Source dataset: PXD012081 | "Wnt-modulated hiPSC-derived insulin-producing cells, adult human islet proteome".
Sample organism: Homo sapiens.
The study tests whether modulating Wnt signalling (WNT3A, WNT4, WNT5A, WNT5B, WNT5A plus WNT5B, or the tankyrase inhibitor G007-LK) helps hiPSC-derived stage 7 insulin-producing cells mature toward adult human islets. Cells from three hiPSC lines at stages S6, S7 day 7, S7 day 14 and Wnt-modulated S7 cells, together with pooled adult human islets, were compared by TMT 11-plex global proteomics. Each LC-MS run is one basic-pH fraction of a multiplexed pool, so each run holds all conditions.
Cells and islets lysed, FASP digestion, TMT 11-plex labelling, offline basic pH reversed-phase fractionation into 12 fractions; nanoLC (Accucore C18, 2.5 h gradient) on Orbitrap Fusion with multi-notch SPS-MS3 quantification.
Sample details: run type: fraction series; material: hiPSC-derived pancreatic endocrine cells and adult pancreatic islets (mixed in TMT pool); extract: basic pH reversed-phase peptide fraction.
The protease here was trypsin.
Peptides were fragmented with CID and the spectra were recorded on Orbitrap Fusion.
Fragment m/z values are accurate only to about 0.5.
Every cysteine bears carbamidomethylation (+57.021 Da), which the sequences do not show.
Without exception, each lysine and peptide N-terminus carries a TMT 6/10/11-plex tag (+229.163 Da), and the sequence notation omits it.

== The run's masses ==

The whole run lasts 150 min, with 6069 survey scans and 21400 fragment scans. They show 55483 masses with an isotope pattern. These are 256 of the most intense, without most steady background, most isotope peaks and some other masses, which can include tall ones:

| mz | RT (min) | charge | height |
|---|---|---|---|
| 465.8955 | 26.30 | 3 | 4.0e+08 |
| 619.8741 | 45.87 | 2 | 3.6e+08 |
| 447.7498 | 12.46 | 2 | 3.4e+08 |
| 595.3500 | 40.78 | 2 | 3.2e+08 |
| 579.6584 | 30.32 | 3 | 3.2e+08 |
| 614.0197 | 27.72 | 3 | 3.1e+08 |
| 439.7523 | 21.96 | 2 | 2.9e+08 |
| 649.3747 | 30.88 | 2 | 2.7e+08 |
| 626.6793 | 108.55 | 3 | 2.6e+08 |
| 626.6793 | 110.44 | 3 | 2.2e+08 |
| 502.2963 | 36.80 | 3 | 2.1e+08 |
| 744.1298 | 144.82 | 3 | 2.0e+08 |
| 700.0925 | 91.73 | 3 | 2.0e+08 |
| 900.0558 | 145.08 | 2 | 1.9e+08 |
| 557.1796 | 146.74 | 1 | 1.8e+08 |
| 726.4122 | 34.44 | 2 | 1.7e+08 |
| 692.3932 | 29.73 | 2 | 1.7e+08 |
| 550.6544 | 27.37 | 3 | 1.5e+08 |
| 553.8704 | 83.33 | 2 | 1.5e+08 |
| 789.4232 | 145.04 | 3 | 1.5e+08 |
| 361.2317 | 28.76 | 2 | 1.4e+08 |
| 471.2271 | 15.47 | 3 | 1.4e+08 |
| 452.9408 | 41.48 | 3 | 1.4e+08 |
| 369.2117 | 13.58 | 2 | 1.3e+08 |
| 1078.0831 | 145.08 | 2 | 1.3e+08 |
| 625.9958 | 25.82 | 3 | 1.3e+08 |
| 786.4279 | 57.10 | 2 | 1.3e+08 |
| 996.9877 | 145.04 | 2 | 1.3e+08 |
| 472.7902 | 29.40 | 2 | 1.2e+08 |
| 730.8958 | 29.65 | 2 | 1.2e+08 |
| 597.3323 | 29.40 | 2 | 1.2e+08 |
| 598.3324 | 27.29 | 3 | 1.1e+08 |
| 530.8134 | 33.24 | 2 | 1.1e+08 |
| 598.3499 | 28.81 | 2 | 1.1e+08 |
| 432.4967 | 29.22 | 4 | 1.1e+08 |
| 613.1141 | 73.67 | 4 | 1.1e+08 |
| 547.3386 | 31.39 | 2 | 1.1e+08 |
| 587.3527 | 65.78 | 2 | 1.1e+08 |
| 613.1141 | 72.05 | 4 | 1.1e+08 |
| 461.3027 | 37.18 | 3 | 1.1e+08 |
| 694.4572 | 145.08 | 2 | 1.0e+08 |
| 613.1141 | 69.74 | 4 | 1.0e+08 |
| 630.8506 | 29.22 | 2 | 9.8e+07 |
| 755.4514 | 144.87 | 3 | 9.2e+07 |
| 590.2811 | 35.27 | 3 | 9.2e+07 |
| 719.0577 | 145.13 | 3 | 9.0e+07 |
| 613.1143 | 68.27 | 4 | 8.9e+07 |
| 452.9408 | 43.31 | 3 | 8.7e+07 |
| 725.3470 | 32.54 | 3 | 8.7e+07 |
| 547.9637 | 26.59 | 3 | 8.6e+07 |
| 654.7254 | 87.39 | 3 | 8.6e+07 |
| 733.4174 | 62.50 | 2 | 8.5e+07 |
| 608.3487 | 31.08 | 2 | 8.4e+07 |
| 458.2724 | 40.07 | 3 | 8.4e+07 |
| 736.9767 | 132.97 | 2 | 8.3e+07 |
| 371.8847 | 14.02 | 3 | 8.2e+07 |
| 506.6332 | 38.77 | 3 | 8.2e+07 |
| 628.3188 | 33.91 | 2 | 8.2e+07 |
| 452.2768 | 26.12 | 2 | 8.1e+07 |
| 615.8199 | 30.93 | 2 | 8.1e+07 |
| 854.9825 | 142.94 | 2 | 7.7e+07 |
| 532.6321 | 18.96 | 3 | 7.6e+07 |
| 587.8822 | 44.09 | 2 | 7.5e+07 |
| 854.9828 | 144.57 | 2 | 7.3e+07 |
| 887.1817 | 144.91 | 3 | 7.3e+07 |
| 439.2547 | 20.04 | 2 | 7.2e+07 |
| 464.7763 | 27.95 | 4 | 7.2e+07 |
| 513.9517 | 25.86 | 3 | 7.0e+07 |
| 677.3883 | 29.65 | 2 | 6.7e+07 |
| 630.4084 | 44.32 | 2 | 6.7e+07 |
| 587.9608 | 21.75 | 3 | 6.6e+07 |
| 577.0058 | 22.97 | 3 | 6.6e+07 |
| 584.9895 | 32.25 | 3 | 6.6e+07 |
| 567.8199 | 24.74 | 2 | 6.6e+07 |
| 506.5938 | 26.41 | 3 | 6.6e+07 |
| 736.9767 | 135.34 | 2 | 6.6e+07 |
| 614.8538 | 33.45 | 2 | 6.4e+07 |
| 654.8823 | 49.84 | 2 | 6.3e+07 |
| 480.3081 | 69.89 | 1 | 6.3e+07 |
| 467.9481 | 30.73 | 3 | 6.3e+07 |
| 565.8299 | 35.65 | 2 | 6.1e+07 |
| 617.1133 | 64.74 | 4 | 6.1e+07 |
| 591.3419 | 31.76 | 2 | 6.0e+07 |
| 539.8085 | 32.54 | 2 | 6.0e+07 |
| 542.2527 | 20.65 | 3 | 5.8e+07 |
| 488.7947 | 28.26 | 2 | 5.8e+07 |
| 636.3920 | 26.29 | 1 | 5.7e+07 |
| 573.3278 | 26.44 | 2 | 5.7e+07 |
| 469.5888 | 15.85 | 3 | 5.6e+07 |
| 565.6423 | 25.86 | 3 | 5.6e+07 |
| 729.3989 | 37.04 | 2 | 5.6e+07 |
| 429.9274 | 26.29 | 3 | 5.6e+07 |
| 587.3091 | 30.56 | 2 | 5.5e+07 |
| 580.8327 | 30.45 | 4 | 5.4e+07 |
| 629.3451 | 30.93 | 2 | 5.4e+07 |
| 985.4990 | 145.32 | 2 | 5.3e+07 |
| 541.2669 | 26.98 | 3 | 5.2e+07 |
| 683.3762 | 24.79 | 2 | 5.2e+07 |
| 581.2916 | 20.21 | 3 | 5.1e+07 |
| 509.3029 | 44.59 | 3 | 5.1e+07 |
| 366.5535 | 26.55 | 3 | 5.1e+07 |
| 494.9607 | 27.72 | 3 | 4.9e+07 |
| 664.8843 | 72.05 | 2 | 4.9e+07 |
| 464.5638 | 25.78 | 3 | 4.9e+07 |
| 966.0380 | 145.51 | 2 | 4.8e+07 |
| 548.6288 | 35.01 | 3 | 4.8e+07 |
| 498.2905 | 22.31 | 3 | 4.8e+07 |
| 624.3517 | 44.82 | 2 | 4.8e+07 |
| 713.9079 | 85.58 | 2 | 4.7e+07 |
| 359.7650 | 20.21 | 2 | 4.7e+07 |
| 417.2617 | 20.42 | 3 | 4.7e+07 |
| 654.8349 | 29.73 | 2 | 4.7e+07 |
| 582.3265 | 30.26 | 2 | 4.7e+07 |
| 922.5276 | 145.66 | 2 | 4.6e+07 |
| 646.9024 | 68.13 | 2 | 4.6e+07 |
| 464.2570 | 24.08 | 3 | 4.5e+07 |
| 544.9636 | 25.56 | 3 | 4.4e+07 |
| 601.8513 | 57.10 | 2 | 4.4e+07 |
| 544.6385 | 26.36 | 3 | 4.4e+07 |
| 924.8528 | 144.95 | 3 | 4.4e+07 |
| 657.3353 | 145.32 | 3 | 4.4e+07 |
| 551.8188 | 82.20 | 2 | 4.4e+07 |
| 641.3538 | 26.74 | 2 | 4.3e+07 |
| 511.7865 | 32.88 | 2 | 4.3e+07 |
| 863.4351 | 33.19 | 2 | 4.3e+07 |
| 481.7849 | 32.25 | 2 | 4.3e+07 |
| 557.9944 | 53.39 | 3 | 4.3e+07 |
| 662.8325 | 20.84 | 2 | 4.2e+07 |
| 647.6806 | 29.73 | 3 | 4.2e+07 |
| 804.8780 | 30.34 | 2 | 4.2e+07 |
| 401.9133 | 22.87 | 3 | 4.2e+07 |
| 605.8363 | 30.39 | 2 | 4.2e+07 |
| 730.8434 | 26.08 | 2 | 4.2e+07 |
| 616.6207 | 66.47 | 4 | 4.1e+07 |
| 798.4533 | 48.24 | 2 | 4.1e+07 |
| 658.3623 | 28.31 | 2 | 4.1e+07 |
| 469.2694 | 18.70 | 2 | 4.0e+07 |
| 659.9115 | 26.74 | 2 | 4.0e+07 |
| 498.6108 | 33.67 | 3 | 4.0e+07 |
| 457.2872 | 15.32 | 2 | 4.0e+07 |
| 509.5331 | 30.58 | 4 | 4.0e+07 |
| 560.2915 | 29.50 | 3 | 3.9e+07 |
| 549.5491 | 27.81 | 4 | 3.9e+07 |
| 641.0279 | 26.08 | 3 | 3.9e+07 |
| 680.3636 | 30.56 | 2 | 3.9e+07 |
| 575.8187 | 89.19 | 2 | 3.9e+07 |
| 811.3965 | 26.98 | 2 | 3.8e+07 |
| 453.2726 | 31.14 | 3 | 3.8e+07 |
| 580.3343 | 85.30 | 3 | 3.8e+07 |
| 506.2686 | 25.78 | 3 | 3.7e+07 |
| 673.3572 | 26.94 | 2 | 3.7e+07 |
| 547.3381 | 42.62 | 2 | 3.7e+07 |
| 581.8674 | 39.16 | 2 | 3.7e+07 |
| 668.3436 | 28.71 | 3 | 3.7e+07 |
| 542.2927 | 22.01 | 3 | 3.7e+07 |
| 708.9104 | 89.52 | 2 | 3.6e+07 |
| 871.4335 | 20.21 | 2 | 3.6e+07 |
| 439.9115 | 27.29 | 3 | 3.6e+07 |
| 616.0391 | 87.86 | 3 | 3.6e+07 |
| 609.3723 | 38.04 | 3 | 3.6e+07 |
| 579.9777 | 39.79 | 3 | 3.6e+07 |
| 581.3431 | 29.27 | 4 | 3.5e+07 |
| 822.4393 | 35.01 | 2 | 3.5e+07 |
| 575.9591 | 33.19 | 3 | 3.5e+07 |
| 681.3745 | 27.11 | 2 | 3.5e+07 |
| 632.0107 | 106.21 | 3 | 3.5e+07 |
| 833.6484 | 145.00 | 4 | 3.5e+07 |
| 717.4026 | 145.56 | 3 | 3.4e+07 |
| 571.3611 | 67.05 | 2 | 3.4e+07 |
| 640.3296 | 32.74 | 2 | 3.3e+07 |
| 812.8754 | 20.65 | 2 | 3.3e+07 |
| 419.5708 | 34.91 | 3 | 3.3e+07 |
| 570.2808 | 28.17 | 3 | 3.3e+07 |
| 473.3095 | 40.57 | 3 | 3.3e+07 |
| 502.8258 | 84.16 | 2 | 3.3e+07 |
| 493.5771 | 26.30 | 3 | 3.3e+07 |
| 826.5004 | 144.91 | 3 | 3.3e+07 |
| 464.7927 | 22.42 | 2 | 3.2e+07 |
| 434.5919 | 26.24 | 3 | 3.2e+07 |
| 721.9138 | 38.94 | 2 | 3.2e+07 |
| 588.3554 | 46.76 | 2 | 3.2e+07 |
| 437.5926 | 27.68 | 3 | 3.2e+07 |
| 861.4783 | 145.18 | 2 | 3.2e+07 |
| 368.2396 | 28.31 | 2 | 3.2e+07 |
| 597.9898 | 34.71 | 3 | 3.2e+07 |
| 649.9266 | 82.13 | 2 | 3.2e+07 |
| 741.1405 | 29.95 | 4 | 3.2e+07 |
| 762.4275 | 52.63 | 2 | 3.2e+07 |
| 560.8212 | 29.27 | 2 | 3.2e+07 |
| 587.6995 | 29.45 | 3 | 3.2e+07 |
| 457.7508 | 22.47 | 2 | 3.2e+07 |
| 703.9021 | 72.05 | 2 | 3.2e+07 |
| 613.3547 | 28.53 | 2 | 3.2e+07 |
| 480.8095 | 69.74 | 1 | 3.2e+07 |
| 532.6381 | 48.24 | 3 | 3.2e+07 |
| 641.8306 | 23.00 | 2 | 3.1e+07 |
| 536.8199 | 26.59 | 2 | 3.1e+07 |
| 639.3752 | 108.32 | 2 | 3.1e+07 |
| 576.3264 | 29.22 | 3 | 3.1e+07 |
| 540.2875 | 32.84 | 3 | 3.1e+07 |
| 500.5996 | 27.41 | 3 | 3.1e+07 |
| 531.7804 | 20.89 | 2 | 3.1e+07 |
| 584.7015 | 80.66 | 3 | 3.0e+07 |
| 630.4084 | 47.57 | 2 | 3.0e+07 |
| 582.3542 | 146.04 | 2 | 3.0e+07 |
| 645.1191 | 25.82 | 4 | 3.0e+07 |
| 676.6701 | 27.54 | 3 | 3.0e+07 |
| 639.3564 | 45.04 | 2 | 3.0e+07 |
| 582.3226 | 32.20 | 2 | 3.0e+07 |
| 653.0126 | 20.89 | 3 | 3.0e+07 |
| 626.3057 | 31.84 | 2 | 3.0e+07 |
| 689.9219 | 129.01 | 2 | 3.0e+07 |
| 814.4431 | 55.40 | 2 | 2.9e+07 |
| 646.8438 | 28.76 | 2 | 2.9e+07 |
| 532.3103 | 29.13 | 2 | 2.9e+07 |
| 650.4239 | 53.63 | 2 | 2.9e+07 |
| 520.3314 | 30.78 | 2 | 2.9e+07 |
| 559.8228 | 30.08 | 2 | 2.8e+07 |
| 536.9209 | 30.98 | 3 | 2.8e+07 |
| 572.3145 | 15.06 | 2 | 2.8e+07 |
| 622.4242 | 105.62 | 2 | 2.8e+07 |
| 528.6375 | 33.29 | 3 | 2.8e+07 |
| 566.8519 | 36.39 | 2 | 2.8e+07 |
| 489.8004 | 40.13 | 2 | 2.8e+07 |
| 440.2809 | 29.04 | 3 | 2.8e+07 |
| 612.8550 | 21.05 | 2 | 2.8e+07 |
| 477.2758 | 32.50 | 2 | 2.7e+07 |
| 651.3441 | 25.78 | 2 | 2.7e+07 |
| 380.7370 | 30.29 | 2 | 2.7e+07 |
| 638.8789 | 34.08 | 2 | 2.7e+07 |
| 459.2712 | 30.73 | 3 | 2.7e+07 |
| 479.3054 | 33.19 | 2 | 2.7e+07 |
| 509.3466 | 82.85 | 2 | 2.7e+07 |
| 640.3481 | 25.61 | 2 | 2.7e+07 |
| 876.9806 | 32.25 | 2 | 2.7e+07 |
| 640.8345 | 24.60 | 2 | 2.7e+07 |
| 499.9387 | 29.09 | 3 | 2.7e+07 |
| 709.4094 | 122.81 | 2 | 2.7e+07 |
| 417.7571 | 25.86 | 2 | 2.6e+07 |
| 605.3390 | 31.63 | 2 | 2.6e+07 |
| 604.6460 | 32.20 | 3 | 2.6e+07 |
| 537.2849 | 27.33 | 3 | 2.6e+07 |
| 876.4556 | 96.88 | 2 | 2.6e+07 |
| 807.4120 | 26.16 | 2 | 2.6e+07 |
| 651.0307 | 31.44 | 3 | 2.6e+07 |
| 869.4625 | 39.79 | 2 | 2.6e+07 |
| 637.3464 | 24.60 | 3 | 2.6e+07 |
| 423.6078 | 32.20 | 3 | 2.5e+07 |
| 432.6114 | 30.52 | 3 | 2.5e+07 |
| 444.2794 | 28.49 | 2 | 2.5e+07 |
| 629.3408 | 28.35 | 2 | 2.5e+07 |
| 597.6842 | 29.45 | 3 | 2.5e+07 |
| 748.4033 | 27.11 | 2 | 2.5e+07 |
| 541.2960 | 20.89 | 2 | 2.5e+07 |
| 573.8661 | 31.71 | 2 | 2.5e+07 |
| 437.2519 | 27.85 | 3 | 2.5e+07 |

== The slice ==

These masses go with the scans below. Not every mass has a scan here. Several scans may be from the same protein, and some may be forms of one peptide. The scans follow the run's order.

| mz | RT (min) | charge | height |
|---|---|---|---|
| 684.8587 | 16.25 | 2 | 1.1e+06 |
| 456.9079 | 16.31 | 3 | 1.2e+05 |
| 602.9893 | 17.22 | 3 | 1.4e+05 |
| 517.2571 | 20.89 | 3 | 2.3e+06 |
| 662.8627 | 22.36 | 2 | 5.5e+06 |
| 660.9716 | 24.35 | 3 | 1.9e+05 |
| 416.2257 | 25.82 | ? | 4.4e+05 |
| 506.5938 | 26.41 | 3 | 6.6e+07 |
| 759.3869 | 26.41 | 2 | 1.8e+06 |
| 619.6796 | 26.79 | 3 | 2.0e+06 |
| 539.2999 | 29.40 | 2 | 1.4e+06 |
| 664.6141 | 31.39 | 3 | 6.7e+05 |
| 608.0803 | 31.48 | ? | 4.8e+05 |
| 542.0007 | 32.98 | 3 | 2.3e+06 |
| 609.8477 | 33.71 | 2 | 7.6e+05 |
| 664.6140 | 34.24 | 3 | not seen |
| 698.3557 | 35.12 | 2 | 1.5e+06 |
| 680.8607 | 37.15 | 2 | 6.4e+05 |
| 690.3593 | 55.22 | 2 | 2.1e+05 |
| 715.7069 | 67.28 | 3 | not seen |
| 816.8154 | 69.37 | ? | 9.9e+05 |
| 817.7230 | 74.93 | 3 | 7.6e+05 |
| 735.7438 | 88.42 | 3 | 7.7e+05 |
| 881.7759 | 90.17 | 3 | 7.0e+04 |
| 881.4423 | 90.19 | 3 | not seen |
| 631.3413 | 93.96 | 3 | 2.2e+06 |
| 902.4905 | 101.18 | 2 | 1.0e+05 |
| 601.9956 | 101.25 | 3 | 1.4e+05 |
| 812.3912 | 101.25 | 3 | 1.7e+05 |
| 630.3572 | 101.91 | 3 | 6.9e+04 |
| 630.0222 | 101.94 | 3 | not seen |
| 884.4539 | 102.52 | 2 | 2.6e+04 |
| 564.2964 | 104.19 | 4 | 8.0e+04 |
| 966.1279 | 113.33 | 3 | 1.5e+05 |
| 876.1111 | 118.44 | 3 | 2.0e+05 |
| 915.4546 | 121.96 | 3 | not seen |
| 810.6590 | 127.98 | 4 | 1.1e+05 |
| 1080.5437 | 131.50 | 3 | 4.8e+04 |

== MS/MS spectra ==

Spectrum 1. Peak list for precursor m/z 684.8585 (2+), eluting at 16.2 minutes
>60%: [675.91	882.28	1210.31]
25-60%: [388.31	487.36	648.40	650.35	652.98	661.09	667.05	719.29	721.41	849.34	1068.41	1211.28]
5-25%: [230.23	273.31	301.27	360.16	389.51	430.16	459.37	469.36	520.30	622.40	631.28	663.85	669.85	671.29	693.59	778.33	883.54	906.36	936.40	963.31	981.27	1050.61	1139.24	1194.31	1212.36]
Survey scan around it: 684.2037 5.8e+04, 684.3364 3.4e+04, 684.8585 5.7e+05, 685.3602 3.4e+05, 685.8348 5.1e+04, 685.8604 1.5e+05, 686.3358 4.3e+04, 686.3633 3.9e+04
Matches:
1) ASVYAGAGGSGSR: 99%
What each peak is: 520.30 -> y6, 648.40 -> y8, 719.29 -> y9, 882.28 -> y10, 981.27 -> y11, 1068.41 -> y12, 301.27 -> b1, 388.31 -> b2, 487.36 -> b3, 650.35 -> b4, 721.41 -> b5, 778.33 -> b6, 849.34 -> b7, 906.36 -> b8, 1050.61 -> b10, 631.28 -> y8-NH3, 469.36 -> b3-H2O, 273.31 -> a1, 459.37 -> a3, 622.40 -> a4, 693.59 -> a5, 963.31 -> b9 or y11-H2O, 675.91 -> parent-H2O²⁺

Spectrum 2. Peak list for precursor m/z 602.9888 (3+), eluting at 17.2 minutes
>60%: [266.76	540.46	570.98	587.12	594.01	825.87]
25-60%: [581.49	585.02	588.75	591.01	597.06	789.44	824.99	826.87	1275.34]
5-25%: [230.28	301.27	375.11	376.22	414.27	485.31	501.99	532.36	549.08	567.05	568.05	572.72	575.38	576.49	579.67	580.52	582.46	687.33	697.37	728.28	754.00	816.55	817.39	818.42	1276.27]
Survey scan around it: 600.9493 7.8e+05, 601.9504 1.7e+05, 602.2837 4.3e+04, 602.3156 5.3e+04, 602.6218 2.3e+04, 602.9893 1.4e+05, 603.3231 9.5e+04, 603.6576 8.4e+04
Matches:
1) ALANECSQGDKR: 99%
What each peak is: 532.36 -> y2, 266.76 -> y2²⁺, 540.46 -> y7²⁺, 697.37 -> y10²⁺, 754.00 -> y11²⁺, 414.27 -> b2, 485.31 -> b3, 728.28 -> b5, 1275.34 -> b10, 817.39 -> b11²⁺, 687.33 -> y4-NH3, 301.27 -> b1 or y6-H2O³⁺, 597.06 -> parent-H2O³⁺, 1276.27 -> b10 isotope

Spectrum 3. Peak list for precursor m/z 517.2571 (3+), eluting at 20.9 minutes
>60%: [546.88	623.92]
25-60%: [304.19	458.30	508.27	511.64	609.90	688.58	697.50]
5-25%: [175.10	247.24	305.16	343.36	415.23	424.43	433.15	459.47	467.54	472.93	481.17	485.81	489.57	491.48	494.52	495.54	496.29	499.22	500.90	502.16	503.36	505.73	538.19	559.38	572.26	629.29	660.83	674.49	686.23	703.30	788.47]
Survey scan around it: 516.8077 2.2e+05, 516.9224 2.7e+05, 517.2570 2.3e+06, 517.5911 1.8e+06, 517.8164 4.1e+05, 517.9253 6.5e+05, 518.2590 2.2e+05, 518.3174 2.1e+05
Matches:
1) LDNNW[Dioxidation]GREER: 90%
What each peak is: 175.10 -> y1, 304.19 -> y2, 433.15 -> y3, 489.57 -> y7²⁺, 546.88 -> y8²⁺, 343.36 -> b1, 458.30 -> b2, 686.23 -> b4, 559.38 -> b7²⁺, 623.92 -> b8²⁺, 688.58 -> b9²⁺, 415.23 -> y3-H2O, 629.29 -> y5-NH3, 538.19 -> y8-NH3²⁺ or y8-H2O²⁺, 572.26 -> b3 or y4-NH3, 459.47 -> b2 isotope

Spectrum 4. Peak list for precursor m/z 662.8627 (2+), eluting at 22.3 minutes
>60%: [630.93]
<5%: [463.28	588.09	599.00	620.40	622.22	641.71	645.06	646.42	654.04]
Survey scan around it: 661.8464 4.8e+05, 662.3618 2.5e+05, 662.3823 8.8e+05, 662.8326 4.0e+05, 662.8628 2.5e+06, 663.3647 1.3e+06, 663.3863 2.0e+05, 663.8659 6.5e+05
Matches:
1) EM[Oxidation]NLESK: 90%
What each peak is: 654.04 -> parent-H2O²⁺

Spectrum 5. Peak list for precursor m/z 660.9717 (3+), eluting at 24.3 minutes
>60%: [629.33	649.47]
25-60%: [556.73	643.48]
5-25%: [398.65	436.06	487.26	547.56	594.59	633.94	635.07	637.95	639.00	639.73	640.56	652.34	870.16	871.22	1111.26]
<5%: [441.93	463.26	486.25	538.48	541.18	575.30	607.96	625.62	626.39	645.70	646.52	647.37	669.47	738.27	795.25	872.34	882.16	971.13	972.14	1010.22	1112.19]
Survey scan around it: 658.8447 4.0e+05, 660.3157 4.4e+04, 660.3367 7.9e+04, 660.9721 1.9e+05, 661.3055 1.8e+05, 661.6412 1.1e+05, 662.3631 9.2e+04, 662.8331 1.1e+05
Matches:
1) TPM[Oxidation]YGSQTPM[Oxidation]YGSGSR: 99%
What each peak is: 870.16 -> y8, 436.06 -> y8²⁺, 971.13 -> y9, 486.25 -> y9²⁺, 575.30 -> b3, 738.27 -> b4, 795.25 -> b5, 882.16 -> b6, 1010.22 -> b7, 1111.26 -> b8, 556.73 -> b8²⁺, 547.56 -> b8-H2O²⁺ or b8-NH3²⁺, 871.22 -> y8 isotope, 1112.19 -> b8 isotope

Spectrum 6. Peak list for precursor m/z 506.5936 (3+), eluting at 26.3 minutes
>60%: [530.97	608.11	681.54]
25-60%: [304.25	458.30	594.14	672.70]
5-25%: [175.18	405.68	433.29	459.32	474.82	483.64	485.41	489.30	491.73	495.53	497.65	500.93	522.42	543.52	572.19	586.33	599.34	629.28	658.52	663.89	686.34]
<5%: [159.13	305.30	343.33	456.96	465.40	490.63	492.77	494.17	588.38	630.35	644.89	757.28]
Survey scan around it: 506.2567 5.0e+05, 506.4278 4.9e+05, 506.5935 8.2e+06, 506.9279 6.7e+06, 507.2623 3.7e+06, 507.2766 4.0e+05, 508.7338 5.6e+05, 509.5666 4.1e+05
Against scan 3, this peptide measures about 31.99 Da lighter. Shared peaks include scan 3's b1, b2, b4, y1, y2 and y3. Shifted by that mass, divided by the ion's charge: scan 3's b7²⁺ to 543.52, b8²⁺ to 608.11, b9²⁺ to 672.70, y8²⁺ to 530.97.
Matches:
1) LDNNWGREER: 99%
What each peak is: 175.18 -> y1, 304.25 -> y2, 433.29 -> y3, 530.97 -> y8²⁺, 588.38 -> y9²⁺, 343.33 -> b1, 458.30 -> b2, 686.34 -> b4, 543.52 -> b7²⁺, 608.11 -> b8²⁺, 672.70 -> b9²⁺, 629.28 -> y5-NH3, 572.19 -> b3 or y4-NH3, 500.93 -> parent-H2O³⁺, 159.13 -> imm(W), 459.32 -> b2 isotope, 630.35 -> y5-NH3 isotope

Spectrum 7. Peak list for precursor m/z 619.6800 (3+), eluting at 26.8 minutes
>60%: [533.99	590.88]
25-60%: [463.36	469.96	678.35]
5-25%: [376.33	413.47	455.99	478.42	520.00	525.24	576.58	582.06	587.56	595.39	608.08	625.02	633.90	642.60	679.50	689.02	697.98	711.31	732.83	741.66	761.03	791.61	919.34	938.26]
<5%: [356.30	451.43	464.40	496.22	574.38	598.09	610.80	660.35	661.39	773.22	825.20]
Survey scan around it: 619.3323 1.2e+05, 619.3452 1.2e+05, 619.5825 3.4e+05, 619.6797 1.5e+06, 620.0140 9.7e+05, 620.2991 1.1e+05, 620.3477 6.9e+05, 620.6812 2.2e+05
Matches:
1) NTHENIQLSQSK: 99%
What each peak is: 376.33 -> y1, 463.36 -> y2, 678.35 -> y4, 791.61 -> y5, 919.34 -> y6, 711.31 -> b4, 356.30 -> b4²⁺, 825.20 -> b5, 413.47 -> b5²⁺, 938.26 -> b6, 469.96 -> b6²⁺, 533.99 -> b7²⁺, 633.90 -> b9²⁺, 741.66 -> b11²⁺, 660.35 -> y4-H2O, 661.39 -> y4-NH3, 625.02 -> b9-H2O²⁺, 689.02 -> b10-H2O²⁺, 525.24 -> b7-NH3²⁺ or b7-H2O²⁺, 697.98 -> b10²⁺ or y10-H2O²⁺, 464.40 -> y2 isotope, 679.50 -> y4 isotope

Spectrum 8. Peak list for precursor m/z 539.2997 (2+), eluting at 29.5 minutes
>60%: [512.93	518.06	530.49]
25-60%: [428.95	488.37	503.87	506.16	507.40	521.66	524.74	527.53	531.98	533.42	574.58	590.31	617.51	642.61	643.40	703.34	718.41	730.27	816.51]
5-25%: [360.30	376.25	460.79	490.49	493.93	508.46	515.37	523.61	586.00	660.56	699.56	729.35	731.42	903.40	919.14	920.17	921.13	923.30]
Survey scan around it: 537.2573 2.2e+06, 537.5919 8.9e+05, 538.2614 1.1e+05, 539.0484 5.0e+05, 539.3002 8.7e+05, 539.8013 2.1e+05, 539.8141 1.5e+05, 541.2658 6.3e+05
Matches:
1) CAELLSR: 99%
What each peak is: 488.37 -> y4, 617.51 -> y5, 590.31 -> b3, 703.34 -> b4, 816.51 -> b5, 903.40 -> b6, 530.49 -> parent-H2O²⁺

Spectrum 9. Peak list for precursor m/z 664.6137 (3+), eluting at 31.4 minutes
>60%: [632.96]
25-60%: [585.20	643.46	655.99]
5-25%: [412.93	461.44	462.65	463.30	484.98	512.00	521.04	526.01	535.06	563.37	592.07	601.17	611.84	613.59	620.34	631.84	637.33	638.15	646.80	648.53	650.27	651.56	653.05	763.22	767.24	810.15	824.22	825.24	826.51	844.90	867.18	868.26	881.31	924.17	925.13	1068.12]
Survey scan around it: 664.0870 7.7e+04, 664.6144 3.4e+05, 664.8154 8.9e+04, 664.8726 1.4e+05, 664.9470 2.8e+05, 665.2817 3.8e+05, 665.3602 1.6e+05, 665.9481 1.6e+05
Matches:
1) M[Dioxidation]GGMEGPFGGGM[Oxidation]ENMGR: 15%
2) MGGM[Dioxidation]EGPFGGGM[Oxidation]ENMGR: 10%
3) M[Dioxidation]GGMEGPFGGGMENM[Oxidation]GR: 10%
Positional isomers that this scan does not fully resolve.
What each peak is, taking the likeliest candidate: 810.15 -> y7, 867.18 -> y8, 924.17 -> y9, 585.20 -> y11²⁺, 613.59 -> y12²⁺, 638.15 -> b4, 767.24 -> b5, 824.22 -> b6, 535.06 -> b8²⁺, 563.37 -> b9²⁺, 825.24 -> b6 isotope, 868.26 -> y8 isotope, 925.13 -> y9 isotope

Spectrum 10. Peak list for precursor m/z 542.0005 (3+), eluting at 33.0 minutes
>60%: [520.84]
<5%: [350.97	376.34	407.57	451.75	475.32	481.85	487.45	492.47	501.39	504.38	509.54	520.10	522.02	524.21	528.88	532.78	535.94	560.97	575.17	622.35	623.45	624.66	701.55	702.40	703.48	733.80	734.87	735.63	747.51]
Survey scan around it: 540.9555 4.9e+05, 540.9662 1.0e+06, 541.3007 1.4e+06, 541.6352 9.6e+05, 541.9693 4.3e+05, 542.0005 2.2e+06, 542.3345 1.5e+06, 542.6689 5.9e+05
Matches:
1) KIICM[Oxidation]GAK: 90%
What each peak is: 407.57 -> b3²⁺

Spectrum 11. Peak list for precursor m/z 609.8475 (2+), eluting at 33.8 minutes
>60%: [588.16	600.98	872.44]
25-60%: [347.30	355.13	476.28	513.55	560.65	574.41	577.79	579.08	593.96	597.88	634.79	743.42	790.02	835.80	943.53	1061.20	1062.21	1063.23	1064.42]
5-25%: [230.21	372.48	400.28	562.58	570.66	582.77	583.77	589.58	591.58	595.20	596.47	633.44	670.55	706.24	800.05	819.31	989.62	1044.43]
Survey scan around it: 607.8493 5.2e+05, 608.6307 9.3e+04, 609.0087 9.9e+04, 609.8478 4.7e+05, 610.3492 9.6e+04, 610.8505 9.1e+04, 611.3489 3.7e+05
Matches:
1) GLLTEEATR: 99%
What each peak is: 347.30 -> y3, 476.28 -> y4, 706.24 -> y6, 819.31 -> y7, 400.28 -> b2, 513.55 -> b3, 743.42 -> b5, 872.44 -> b6, 943.53 -> b7, 1044.43 -> b8, 596.47 -> b4-H2O, 600.98 -> parent-H2O²⁺

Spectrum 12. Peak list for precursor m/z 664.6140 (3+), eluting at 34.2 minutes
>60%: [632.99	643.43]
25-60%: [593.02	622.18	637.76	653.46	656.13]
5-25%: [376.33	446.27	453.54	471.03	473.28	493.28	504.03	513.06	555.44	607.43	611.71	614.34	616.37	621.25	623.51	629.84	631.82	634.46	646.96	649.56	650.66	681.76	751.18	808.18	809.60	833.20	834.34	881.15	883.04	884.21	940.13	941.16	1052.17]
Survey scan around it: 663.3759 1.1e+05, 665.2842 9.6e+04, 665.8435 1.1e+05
Matches:
1) M[Oxidation]GGMEGPFGGGM[Dioxidation]ENMGR: 15%
2) M[Oxidation]GGMEGPFGGGMENM[Dioxidation]GR: 15%
3) MGGM[Oxidation]EGPFGGGMENM[Dioxidation]GR: 5%
Positional isomers that this scan does not fully resolve.
What each peak is, taking the likeliest candidate: 940.13 -> y9, 471.03 -> y9²⁺, 593.02 -> y11²⁺, 621.25 -> y12²⁺, 622.18 -> b4, 555.44 -> b9²⁺, 941.16 -> y9 isotope

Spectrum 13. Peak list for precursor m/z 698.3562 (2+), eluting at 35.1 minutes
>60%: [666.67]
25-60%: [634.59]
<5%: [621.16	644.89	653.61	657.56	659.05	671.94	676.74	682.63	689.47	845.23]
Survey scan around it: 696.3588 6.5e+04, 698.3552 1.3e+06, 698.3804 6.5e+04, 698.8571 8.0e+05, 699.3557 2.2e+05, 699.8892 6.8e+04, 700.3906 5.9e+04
Matches:
1) EM[Oxidation]FGYM[Oxidation]K: 60%
What each peak is: no ion series assigned

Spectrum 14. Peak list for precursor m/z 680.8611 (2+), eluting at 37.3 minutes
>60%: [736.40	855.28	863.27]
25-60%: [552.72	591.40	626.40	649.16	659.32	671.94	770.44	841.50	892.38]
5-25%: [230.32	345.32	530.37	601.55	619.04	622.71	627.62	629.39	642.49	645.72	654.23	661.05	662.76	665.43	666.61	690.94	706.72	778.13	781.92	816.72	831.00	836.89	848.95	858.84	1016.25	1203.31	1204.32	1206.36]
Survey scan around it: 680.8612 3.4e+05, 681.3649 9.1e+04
Matches:
1) DFYDSAGK: 90%
What each peak is: 591.40 -> y4, 345.32 -> b1, 770.44 -> b4, 671.94 -> parent-H2O²⁺

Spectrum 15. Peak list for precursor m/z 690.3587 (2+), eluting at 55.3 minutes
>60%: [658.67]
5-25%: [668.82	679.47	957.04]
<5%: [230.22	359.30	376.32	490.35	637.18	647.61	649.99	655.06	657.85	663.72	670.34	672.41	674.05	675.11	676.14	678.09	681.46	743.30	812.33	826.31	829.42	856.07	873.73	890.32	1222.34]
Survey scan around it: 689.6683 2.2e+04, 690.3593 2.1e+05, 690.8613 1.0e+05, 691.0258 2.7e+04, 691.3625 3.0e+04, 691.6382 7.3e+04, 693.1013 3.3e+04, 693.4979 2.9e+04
Matches:
1) EMFGYM[Oxidation]K: 90%
What each peak is: 376.32 -> y1, 637.18 -> b3, 676.14 -> b4-H2O, 681.46 -> parent-H2O²⁺

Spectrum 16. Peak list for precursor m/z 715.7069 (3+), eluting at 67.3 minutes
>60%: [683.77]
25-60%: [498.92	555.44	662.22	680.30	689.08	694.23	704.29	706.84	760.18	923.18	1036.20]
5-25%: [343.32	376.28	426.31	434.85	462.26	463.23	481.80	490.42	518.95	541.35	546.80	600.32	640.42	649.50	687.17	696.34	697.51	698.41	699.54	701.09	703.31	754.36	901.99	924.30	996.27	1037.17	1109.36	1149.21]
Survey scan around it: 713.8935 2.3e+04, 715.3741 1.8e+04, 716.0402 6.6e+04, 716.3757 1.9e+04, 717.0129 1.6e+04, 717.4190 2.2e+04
Matches:
1) LPTVNNQLIYCHSNSR: 99%
What each peak is: 376.28 -> y3, 463.23 -> y4, 600.32 -> y5, 760.18 -> y6, 923.18 -> y7, 462.26 -> y7²⁺, 1036.20 -> y8, 518.95 -> y8²⁺, 696.34 -> y11²⁺, 901.99 -> y15²⁺, 343.32 -> b1, 541.35 -> b3, 640.42 -> b4, 754.36 -> b5, 434.85 -> b6²⁺, 498.92 -> b7²⁺, 555.44 -> b8²⁺, 924.30 -> y7 isotope, 1037.17 -> y8 isotope

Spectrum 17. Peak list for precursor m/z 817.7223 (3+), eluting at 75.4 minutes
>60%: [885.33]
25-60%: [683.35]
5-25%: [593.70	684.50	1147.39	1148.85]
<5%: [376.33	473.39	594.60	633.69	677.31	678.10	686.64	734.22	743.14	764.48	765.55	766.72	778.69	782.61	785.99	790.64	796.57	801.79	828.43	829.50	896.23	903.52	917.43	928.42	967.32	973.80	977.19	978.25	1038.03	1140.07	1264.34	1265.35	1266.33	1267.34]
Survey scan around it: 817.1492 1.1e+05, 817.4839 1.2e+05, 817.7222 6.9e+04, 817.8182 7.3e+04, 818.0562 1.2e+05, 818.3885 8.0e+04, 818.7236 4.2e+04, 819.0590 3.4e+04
Matches:
1) EM[Oxidation]SADVVCM[Oxidation]SLANVPPGEQR: 90%
What each peak is: 683.35 -> y6, 782.61 -> y7, 593.70 -> b3, 885.33 -> b14²⁺, 764.48 -> y7-H2O, 765.55 -> y7-NH3, 684.50 -> y6 isotope, 766.72 -> y7-NH3 isotope

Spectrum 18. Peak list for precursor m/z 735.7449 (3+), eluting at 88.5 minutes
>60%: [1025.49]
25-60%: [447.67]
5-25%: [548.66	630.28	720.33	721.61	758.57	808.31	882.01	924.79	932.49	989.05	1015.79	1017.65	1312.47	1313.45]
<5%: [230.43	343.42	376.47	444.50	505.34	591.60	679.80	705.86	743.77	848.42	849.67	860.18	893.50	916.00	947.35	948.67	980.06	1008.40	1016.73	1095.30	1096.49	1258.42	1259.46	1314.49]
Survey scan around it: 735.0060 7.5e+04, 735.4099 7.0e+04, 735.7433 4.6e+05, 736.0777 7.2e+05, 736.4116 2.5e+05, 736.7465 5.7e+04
Matches:
1) LTFEQVYSDCKK: 99%
What each peak is: 893.50 -> y3, 1008.40 -> y4, 630.28 -> y6²⁺, 932.49 -> y11²⁺, 720.33 -> b4, 848.42 -> b5, 947.35 -> b6, 1312.47 -> b9

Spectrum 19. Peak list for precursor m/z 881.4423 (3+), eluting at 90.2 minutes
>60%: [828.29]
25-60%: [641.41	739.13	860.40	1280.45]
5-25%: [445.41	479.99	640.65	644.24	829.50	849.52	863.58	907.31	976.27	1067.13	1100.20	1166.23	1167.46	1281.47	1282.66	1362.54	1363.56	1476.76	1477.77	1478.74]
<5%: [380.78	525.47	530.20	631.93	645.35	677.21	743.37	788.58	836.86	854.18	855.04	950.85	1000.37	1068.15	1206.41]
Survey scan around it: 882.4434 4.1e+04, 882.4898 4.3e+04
Matches:
1) SVNM[Oxidation]TECVPVPSSEHVAEIVGR: 90%
What each peak is: 644.24 -> y6, 743.37 -> y7, 1280.45 -> y12, 640.65 -> y12²⁺, 1476.76 -> y14, 739.13 -> y14²⁺, 788.58 -> y15²⁺, 530.20 -> b3, 677.21 -> b4, 907.31 -> b6, 1166.23 -> b8, 1362.54 -> b10, 1100.20 -> b18²⁺, 645.35 -> y6 isotope, 1281.47 -> y12 isotope, 1363.56 -> b10 isotope, 1477.77 -> y14 isotope

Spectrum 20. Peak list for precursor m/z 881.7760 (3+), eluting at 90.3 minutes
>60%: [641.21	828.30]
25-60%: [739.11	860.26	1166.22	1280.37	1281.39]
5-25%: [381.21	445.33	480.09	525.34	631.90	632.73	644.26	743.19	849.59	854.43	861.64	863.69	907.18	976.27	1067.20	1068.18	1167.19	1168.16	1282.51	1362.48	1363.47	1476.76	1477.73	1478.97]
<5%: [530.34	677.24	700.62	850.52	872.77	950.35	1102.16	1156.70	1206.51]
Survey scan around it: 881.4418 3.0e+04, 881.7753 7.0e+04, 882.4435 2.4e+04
Matches:
1) SVNM[Oxidation]TECVPVPSSEHVAEIVGR via the M+1 peak: 90%
What each peak is: 644.26 -> y6, 743.19 -> y7, 1280.37 -> y12, 641.21 -> y12²⁺, 1476.76 -> y14, 739.11 -> y14²⁺, 677.24 -> b4, 907.18 -> b6, 1067.20 -> b7, 1166.22 -> b8, 1362.48 -> b10, 950.35 -> b15²⁺, 1156.70 -> b19²⁺, 872.77 -> b14-H2O²⁺, 1068.18 -> b7 isotope, 1167.19 -> b8 isotope, 1363.47 -> b10 isotope, 1477.73 -> y14 isotope

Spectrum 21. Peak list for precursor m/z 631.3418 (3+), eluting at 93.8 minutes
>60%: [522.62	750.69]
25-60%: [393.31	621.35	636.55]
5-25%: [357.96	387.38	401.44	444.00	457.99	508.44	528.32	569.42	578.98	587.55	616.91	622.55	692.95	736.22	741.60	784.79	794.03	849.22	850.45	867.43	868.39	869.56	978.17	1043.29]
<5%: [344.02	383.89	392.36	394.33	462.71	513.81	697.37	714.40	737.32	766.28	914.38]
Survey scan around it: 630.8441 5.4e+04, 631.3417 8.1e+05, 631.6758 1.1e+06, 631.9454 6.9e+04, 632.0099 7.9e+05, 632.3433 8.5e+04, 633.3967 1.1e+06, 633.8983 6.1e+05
Matches:
1) RTVQSLEIDLDSMR: 99%
What each peak is: 393.31 -> y3, 621.35 -> y5, 736.22 -> y6, 849.22 -> y7, 978.17 -> y8, 714.40 -> b4, 401.44 -> b5²⁺, 914.38 -> b6, 457.99 -> b6²⁺, 522.62 -> b7²⁺, 578.98 -> b8²⁺, 636.55 -> b9²⁺, 692.95 -> b10²⁺, 750.69 -> b11²⁺, 794.03 -> b12²⁺, 697.37 -> b4-NH3, 784.79 -> b12-H2O²⁺, 394.33 -> y3 isotope, 622.55 -> y5 isotope, 737.32 -> y6 isotope

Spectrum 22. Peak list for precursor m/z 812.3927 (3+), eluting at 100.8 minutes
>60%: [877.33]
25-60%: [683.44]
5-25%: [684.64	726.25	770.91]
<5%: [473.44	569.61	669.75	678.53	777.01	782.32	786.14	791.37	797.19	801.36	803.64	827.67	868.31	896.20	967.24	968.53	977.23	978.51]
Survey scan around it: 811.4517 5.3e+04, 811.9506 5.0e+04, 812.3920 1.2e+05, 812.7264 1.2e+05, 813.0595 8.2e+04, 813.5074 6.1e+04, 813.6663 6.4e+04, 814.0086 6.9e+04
Matches:
1) EM[Oxidation]SADVVCMSLANVPPGEQR: 65%
2) EMSADVVCM[Oxidation]SLANVPPGEQR: 25%
Positional isomers that this scan does not fully resolve.
What each peak is, taking the likeliest candidate: 977.23 -> b7, 877.33 -> b14²⁺ or y16-H2O²⁺

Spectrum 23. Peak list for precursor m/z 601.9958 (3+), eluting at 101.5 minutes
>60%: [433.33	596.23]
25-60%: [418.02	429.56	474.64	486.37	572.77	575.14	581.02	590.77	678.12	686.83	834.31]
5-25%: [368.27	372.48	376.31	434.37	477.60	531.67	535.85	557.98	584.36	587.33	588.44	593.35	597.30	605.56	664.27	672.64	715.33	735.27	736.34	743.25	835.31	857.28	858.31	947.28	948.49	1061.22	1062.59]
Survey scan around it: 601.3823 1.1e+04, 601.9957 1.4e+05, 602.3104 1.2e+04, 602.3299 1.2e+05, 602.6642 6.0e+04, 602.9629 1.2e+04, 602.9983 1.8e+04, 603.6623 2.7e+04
Matches:
1) ETFQVLNM[Oxidation]YGK: 99%
What each peak is: 433.33 -> y2, 596.23 -> y3, 743.25 -> y4, 857.28 -> y5, 429.56 -> y5²⁺, 672.64 -> y9²⁺, 735.27 -> b4, 368.27 -> b4²⁺, 834.31 -> b5, 418.02 -> b5²⁺, 947.28 -> b6, 474.64 -> b6²⁺, 531.67 -> b7²⁺, 686.83 -> b9²⁺, 434.37 -> y2 isotope, 597.30 -> y3 isotope, 736.34 -> b4 isotope, 835.31 -> b5 isotope, 858.31 -> y5 isotope

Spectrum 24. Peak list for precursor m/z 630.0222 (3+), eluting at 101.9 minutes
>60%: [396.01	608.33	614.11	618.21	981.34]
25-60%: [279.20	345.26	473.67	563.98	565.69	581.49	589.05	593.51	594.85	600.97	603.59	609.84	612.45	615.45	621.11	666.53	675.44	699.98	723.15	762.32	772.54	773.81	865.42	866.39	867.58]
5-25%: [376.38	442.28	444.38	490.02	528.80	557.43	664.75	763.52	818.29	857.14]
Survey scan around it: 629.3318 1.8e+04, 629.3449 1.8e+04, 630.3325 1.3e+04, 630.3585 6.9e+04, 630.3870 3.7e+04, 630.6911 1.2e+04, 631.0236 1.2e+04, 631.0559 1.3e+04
Matches:
1) QLGM[Oxidation]SPSQSGLLVGIR: 90%
What each peak is: 345.26 -> y3, 444.38 -> y4, 557.43 -> y5, 279.20 -> y5²⁺, 563.98 -> y11²⁺, 675.44 -> b4, 762.32 -> b5, 581.49 -> b9²⁺, 609.84 -> b10²⁺, 666.53 -> b11²⁺, 723.15 -> b12²⁺, 772.54 -> b13²⁺, 528.80 -> b8-H2O²⁺, 600.97 -> b10-H2O²⁺

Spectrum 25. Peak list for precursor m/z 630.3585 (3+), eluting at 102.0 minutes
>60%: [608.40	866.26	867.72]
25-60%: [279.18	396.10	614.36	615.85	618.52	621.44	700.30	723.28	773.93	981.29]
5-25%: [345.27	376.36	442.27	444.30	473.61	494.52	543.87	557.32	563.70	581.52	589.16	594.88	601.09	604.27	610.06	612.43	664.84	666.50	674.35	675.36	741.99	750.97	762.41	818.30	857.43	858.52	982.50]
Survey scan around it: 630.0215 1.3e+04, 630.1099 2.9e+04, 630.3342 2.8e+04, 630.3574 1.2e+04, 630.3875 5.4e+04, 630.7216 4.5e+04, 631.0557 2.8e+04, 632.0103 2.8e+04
Matches:
1) QLGM[Oxidation]SPSQSGLLVGIR via the M+1 peak: 75%
What each peak is: 345.27 -> y3, 444.30 -> y4, 557.32 -> y5, 279.18 -> y5²⁺, 563.70 -> y11²⁺, 675.36 -> b4, 762.41 -> b5, 581.52 -> b9²⁺, 610.06 -> b10²⁺, 666.50 -> b11²⁺, 723.28 -> b12²⁺, 857.43 -> b15²⁺, 601.09 -> b10-H2O²⁺

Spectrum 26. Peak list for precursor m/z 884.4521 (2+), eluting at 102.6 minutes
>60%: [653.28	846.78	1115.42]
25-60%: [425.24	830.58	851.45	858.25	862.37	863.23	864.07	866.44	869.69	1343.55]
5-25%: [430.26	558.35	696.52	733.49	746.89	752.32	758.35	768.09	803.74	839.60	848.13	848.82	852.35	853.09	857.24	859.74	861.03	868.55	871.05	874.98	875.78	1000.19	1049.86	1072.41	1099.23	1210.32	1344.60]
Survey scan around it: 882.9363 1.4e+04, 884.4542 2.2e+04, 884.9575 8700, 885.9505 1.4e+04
Matches:
1) TVQSLEIDLDSM[Dioxidation]R: 85%
What each peak is: 425.24 -> y3, 653.28 -> y5, 768.09 -> y6, 1210.32 -> y10, 430.26 -> b2, 558.35 -> b3, 758.35 -> b5, 1115.42 -> b8, 1343.55 -> b10, 1344.60 -> b10 isotope

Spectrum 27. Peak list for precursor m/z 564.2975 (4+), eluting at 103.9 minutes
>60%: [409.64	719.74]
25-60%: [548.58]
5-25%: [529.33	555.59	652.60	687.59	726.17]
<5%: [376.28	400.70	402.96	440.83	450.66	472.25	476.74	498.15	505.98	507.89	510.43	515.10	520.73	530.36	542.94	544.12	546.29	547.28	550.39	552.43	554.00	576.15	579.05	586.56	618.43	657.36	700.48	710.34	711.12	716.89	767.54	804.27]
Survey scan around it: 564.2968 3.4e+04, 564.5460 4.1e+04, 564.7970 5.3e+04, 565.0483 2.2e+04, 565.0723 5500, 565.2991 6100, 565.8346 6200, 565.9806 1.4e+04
Matches:
1) IADQM[Oxidation]FFHSDYRPLIR: 99%
What each peak is: 409.64 -> y6²⁺, 579.05 -> y9²⁺, 726.17 -> y11²⁺, 529.33 -> b3, 657.36 -> b4, 618.43 -> b8²⁺, 719.74 -> b10²⁺, 530.36 -> b3 isotope

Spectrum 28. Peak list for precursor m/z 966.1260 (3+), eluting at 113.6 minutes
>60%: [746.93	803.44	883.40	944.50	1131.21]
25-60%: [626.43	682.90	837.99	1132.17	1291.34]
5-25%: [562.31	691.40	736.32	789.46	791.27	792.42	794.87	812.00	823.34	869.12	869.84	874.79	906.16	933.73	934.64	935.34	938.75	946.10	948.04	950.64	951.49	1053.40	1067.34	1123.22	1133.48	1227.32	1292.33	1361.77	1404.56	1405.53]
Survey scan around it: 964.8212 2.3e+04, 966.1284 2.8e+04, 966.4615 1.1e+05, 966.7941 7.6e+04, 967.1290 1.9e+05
Matches:
1) DYVESHYQLQLCPGADCPM[Oxidation]VIR: 99%
What each peak is: 791.27 -> y6, 1291.34 -> y11, 1404.56 -> y12, 736.32 -> b4, 562.31 -> b7²⁺, 626.43 -> b8²⁺, 682.90 -> b9²⁺, 746.93 -> b10²⁺, 803.44 -> b11²⁺, 883.40 -> b12²⁺, 1053.40 -> b16²⁺, 1133.48 -> b17²⁺, 1361.77 -> b21²⁺, 823.34 -> b5 or y14²⁺, 874.79 -> b12-NH3²⁺ or b12-H2O²⁺, 792.42 -> y6 isotope, 1292.33 -> y11 isotope, 1405.53 -> y12 isotope

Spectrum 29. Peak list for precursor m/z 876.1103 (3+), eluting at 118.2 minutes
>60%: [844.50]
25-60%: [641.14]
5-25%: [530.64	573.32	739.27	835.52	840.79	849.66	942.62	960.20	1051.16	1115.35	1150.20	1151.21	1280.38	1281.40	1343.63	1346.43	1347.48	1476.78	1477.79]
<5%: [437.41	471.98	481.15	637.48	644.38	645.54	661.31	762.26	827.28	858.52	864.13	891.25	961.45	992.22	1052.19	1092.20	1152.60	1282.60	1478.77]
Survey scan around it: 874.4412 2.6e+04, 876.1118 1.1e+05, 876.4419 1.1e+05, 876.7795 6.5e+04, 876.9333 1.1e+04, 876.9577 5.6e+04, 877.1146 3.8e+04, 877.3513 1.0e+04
Compared with scan 19, this peptide measures about 16.00 Da lighter. Shared peaks include scan 19's y12, y12²⁺, y14 and y14²⁺. Moved by the same mass, divided by the ion's charge: that scan's b4 to 661.31, b6 to 891.25, b10 to 1346.43, b18²⁺ to 1092.20.
Matches:
1) SVNMTECVPVPSSEHVAEIVGR: 99%
What each peak is: 573.32 -> y5, 1280.38 -> y12, 641.14 -> y12²⁺, 1476.78 -> y14, 739.27 -> y14²⁺, 661.31 -> b4, 762.26 -> b5, 891.25 -> b6, 1346.43 -> b10, 942.62 -> b15²⁺, 992.22 -> b16²⁺, 1092.20 -> b18²⁺, 1281.40 -> y12 isotope, 1347.48 -> b10 isotope, 1477.79 -> y14 isotope

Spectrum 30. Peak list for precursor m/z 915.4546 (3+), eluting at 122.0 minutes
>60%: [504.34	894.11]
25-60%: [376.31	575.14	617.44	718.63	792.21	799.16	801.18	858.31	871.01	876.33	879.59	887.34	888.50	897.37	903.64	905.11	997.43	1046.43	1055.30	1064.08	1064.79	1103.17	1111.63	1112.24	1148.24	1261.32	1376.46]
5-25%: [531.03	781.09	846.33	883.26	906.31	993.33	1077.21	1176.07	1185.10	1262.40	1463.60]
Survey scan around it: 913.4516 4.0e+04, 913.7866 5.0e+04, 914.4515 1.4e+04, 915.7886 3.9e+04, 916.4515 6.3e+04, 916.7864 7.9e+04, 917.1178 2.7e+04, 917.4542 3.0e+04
Matches:
1) GEDFNLGDALDSSNSM[Oxidation]QTIQK: 99%
What each peak is: 376.31 -> y1, 504.34 -> y2, 617.44 -> y3, 718.63 -> y4, 846.33 -> y5, 993.33 -> y6, 799.16 -> y12²⁺, 531.03 -> b3, 792.21 -> b5, 1077.21 -> b8, 1148.24 -> b9, 1376.46 -> b11, 1463.60 -> b12, 876.33 -> b15²⁺, 1064.79 -> b18²⁺, 1185.10 -> b20²⁺, 887.34 -> b6-H2O, 1055.30 -> b18-H2O²⁺, 1112.24 -> b19-H2O²⁺, 1176.07 -> b20-H2O²⁺, 883.26 -> y14-H2O²⁺ or y14-NH3²⁺

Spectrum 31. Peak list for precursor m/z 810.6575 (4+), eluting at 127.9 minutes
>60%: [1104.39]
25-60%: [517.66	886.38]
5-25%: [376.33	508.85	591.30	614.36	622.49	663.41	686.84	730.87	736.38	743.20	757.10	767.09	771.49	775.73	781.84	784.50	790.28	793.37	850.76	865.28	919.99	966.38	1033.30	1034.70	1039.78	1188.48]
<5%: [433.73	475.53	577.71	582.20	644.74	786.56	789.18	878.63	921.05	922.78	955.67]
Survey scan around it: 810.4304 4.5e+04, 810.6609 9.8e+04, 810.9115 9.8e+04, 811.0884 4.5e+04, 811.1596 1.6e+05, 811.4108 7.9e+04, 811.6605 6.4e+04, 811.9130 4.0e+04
Matches:
1) AYHEQLTVAEITN[Deamidated]ACFEPANQM[Oxidation]VK: 40%
2) AYHEQLTVAEITNACFEPAN[Deamidated]QM[Oxidation]VK: 30%
3) AYHEQLTVAEITNACFEPANQ[Deamidated]M[Oxidation]VK: 15%
4) AYHEQ[Deamidated]LTVAEITNACFEPANQM[Oxidation]VK: 10%
Positional isomers that this scan does not fully resolve.
What each peak is, taking the likeliest candidate: 376.33 -> y1, 475.53 -> y2, 622.49 -> y3, 878.63 -> y13²⁺, 686.84 -> b10²⁺, 743.20 -> b11²⁺, 793.37 -> b12²⁺, 886.38 -> b14²⁺, 966.38 -> b15²⁺, 1104.39 -> b17²⁺, 1188.48 -> b19²⁺, 784.50 -> b12-H2O²⁺

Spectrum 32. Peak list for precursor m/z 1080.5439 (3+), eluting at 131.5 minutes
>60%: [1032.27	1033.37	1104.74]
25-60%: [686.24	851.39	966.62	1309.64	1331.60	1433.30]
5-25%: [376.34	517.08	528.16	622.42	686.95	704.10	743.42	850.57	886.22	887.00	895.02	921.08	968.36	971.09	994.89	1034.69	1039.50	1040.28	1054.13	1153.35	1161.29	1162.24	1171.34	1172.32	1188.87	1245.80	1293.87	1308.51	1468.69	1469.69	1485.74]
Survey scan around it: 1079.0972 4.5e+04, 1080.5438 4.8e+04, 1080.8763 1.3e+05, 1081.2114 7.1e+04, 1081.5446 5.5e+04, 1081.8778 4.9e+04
Matches:
1) AYHEQ[Deamidated]LTVAEITNACFEPANQM[Oxidation]VK: 45%
2) AYHEQLTVAEITN[Deamidated]ACFEPANQM[Oxidation]VK: 10%
Positional isomers that this scan does not fully resolve.
What each peak is, taking the likeliest candidate: 1032.27 -> y7, 1161.29 -> y8, 1308.51 -> y9, 1034.69 -> y16²⁺, 686.95 -> b10²⁺, 1485.74 -> b11, 743.42 -> b11²⁺, 851.39 -> b13²⁺, 886.22 -> b14²⁺, 966.62 -> b15²⁺, 1040.28 -> b16²⁺, 1104.74 -> b17²⁺, 1153.35 -> b18²⁺, 1188.87 -> b19²⁺, 1245.80 -> b20²⁺, 1309.64 -> b21²⁺, 622.42 -> b9²⁺ or y3, 1468.69 -> y10 or b11-NH3, 1033.37 -> y7 isotope, 1162.24 -> y8 isotope

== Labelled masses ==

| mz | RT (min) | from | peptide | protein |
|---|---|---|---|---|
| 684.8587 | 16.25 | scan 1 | ASVYAGAGGSGSR | KRT18 (or a close relative) |
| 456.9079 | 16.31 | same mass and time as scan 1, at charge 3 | ASVYAGAGGSGSR | KRT18 (or a close relative) |
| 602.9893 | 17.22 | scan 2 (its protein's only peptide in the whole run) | ALANECSQGDKR | ATAD2 (rests on one peptide) |
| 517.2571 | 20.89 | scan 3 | LDNNW[Dioxidation]GREER | LGALS3 |
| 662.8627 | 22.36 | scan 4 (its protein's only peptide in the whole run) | EM[Oxidation]NLESK | ZNF512 (rests on one peptide) |
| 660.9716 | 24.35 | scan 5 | TPM[Oxidation]YGSQTPM[Oxidation]YGSGSR | SUPT5H |
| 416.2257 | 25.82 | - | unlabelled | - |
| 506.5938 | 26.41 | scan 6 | LDNNWGREER | LGALS3 |
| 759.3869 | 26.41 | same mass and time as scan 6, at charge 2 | LDNNWGREER | LGALS3 |
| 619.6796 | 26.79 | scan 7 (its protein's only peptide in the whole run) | NTHENIQLSQSK | MBOAT2 (rests on one peptide) |
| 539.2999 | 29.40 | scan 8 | CAELLSR | DUS3L |
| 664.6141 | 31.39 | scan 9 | M[Dioxidation]GGMEGPFGGGM[Oxidation]ENMGR (only a guess) | HNRNPM, if the peptide is right |
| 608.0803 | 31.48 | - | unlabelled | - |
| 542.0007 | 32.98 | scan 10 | KIICM[Oxidation]GAK | GGCT |
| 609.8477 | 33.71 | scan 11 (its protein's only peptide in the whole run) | GLLTEEATR | SLC11A2 (or a close relative) (rests on one peptide) |
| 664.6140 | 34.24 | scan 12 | M[Oxidation]GGMEGPFGGGM[Dioxidation]ENMGR (only a guess) | HNRNPM, if the peptide is right |
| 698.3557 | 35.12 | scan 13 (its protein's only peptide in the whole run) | EM[Oxidation]FGYM[Oxidation]K (uncertain) | NDUFC2 (or a close relative), if the peptide is right (rests on one peptide) |
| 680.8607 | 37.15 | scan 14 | DFYDSAGK | PRCP |
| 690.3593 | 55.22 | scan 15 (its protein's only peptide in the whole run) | EMFGYM[Oxidation]K | NDUFC2 (or a close relative) (rests on one peptide) |
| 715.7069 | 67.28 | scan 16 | LPTVNNQLIYCHSNSR | CAPN5 |
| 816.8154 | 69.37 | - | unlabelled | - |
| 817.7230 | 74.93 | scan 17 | EM[Oxidation]SADVVCM[Oxidation]SLANVPPGEQR | SF3B3 |
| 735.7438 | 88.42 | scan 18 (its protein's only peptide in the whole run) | LTFEQVYSDCKK | PROM1 (rests on one peptide) |
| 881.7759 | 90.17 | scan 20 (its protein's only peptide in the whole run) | SVNM[Oxidation]TECVPVPSSEHVAEIVGR via the M+1 peak | MEX3D (or a close relative) (rests on one peptide) |
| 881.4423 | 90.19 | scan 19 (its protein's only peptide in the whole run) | SVNM[Oxidation]TECVPVPSSEHVAEIVGR | MEX3D (or a close relative) (rests on one peptide) |
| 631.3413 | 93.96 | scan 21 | RTVQSLEIDLDSMR | KRT18 (or a close relative) |
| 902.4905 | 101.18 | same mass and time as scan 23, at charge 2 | ETFQVLNM[Oxidation]YGK | SUPT5H |
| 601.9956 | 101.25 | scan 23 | ETFQVLNM[Oxidation]YGK | SUPT5H |
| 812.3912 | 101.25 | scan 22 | EM[Oxidation]SADVVCMSLANVPPGEQR (site uncertain) | SF3B3 |
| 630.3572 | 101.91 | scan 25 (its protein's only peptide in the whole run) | QLGM[Oxidation]SPSQSGLLVGIR via the M+1 peak (uncertain) | MFSD6, if the peptide is right (rests on one peptide) |
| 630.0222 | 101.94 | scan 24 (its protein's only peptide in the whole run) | QLGM[Oxidation]SPSQSGLLVGIR | MFSD6 (rests on one peptide) |
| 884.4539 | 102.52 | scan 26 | TVQSLEIDLDSM[Dioxidation]R | KRT18 (or a close relative) |
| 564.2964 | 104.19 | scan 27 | IADQM[Oxidation]FFHSDYRPLIR | PHIP |
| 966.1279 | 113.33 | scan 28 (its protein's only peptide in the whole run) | DYVESHYQLQLCPGADCPM[Oxidation]VIR | ARIH2 (rests on one peptide) |
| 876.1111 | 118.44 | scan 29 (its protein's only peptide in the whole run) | SVNMTECVPVPSSEHVAEIVGR | MEX3D (or a close relative) (rests on one peptide) |
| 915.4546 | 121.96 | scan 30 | GEDFNLGDALDSSNSM[Oxidation]QTIQK | KRT18 (or a close relative) |
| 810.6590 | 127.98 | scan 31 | AYHEQLTVAEITN[Deamidated]ACFEPANQM[Oxidation]VK (site uncertain) | TUBA1C |
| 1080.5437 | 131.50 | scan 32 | AYHEQ[Deamidated]LTVAEITNACFEPANQM[Oxidation]VK (only a guess) | TUBA1C, if the peptide is right |

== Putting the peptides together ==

- Scans 1, 21, 26 and 30: 4 peptides of Keratin, type I cytoskeletal 18 (KRT18, P05783). These scans cover residues 33-45, 301-314 and 387-407 of its 430 residues.
- Scans 5 and 23: 2 peptides of Transcription elongation factor SPT5 (SUPT5H, O00267). These scans cover residues 556-566 and 768-783 of its 1087 residues.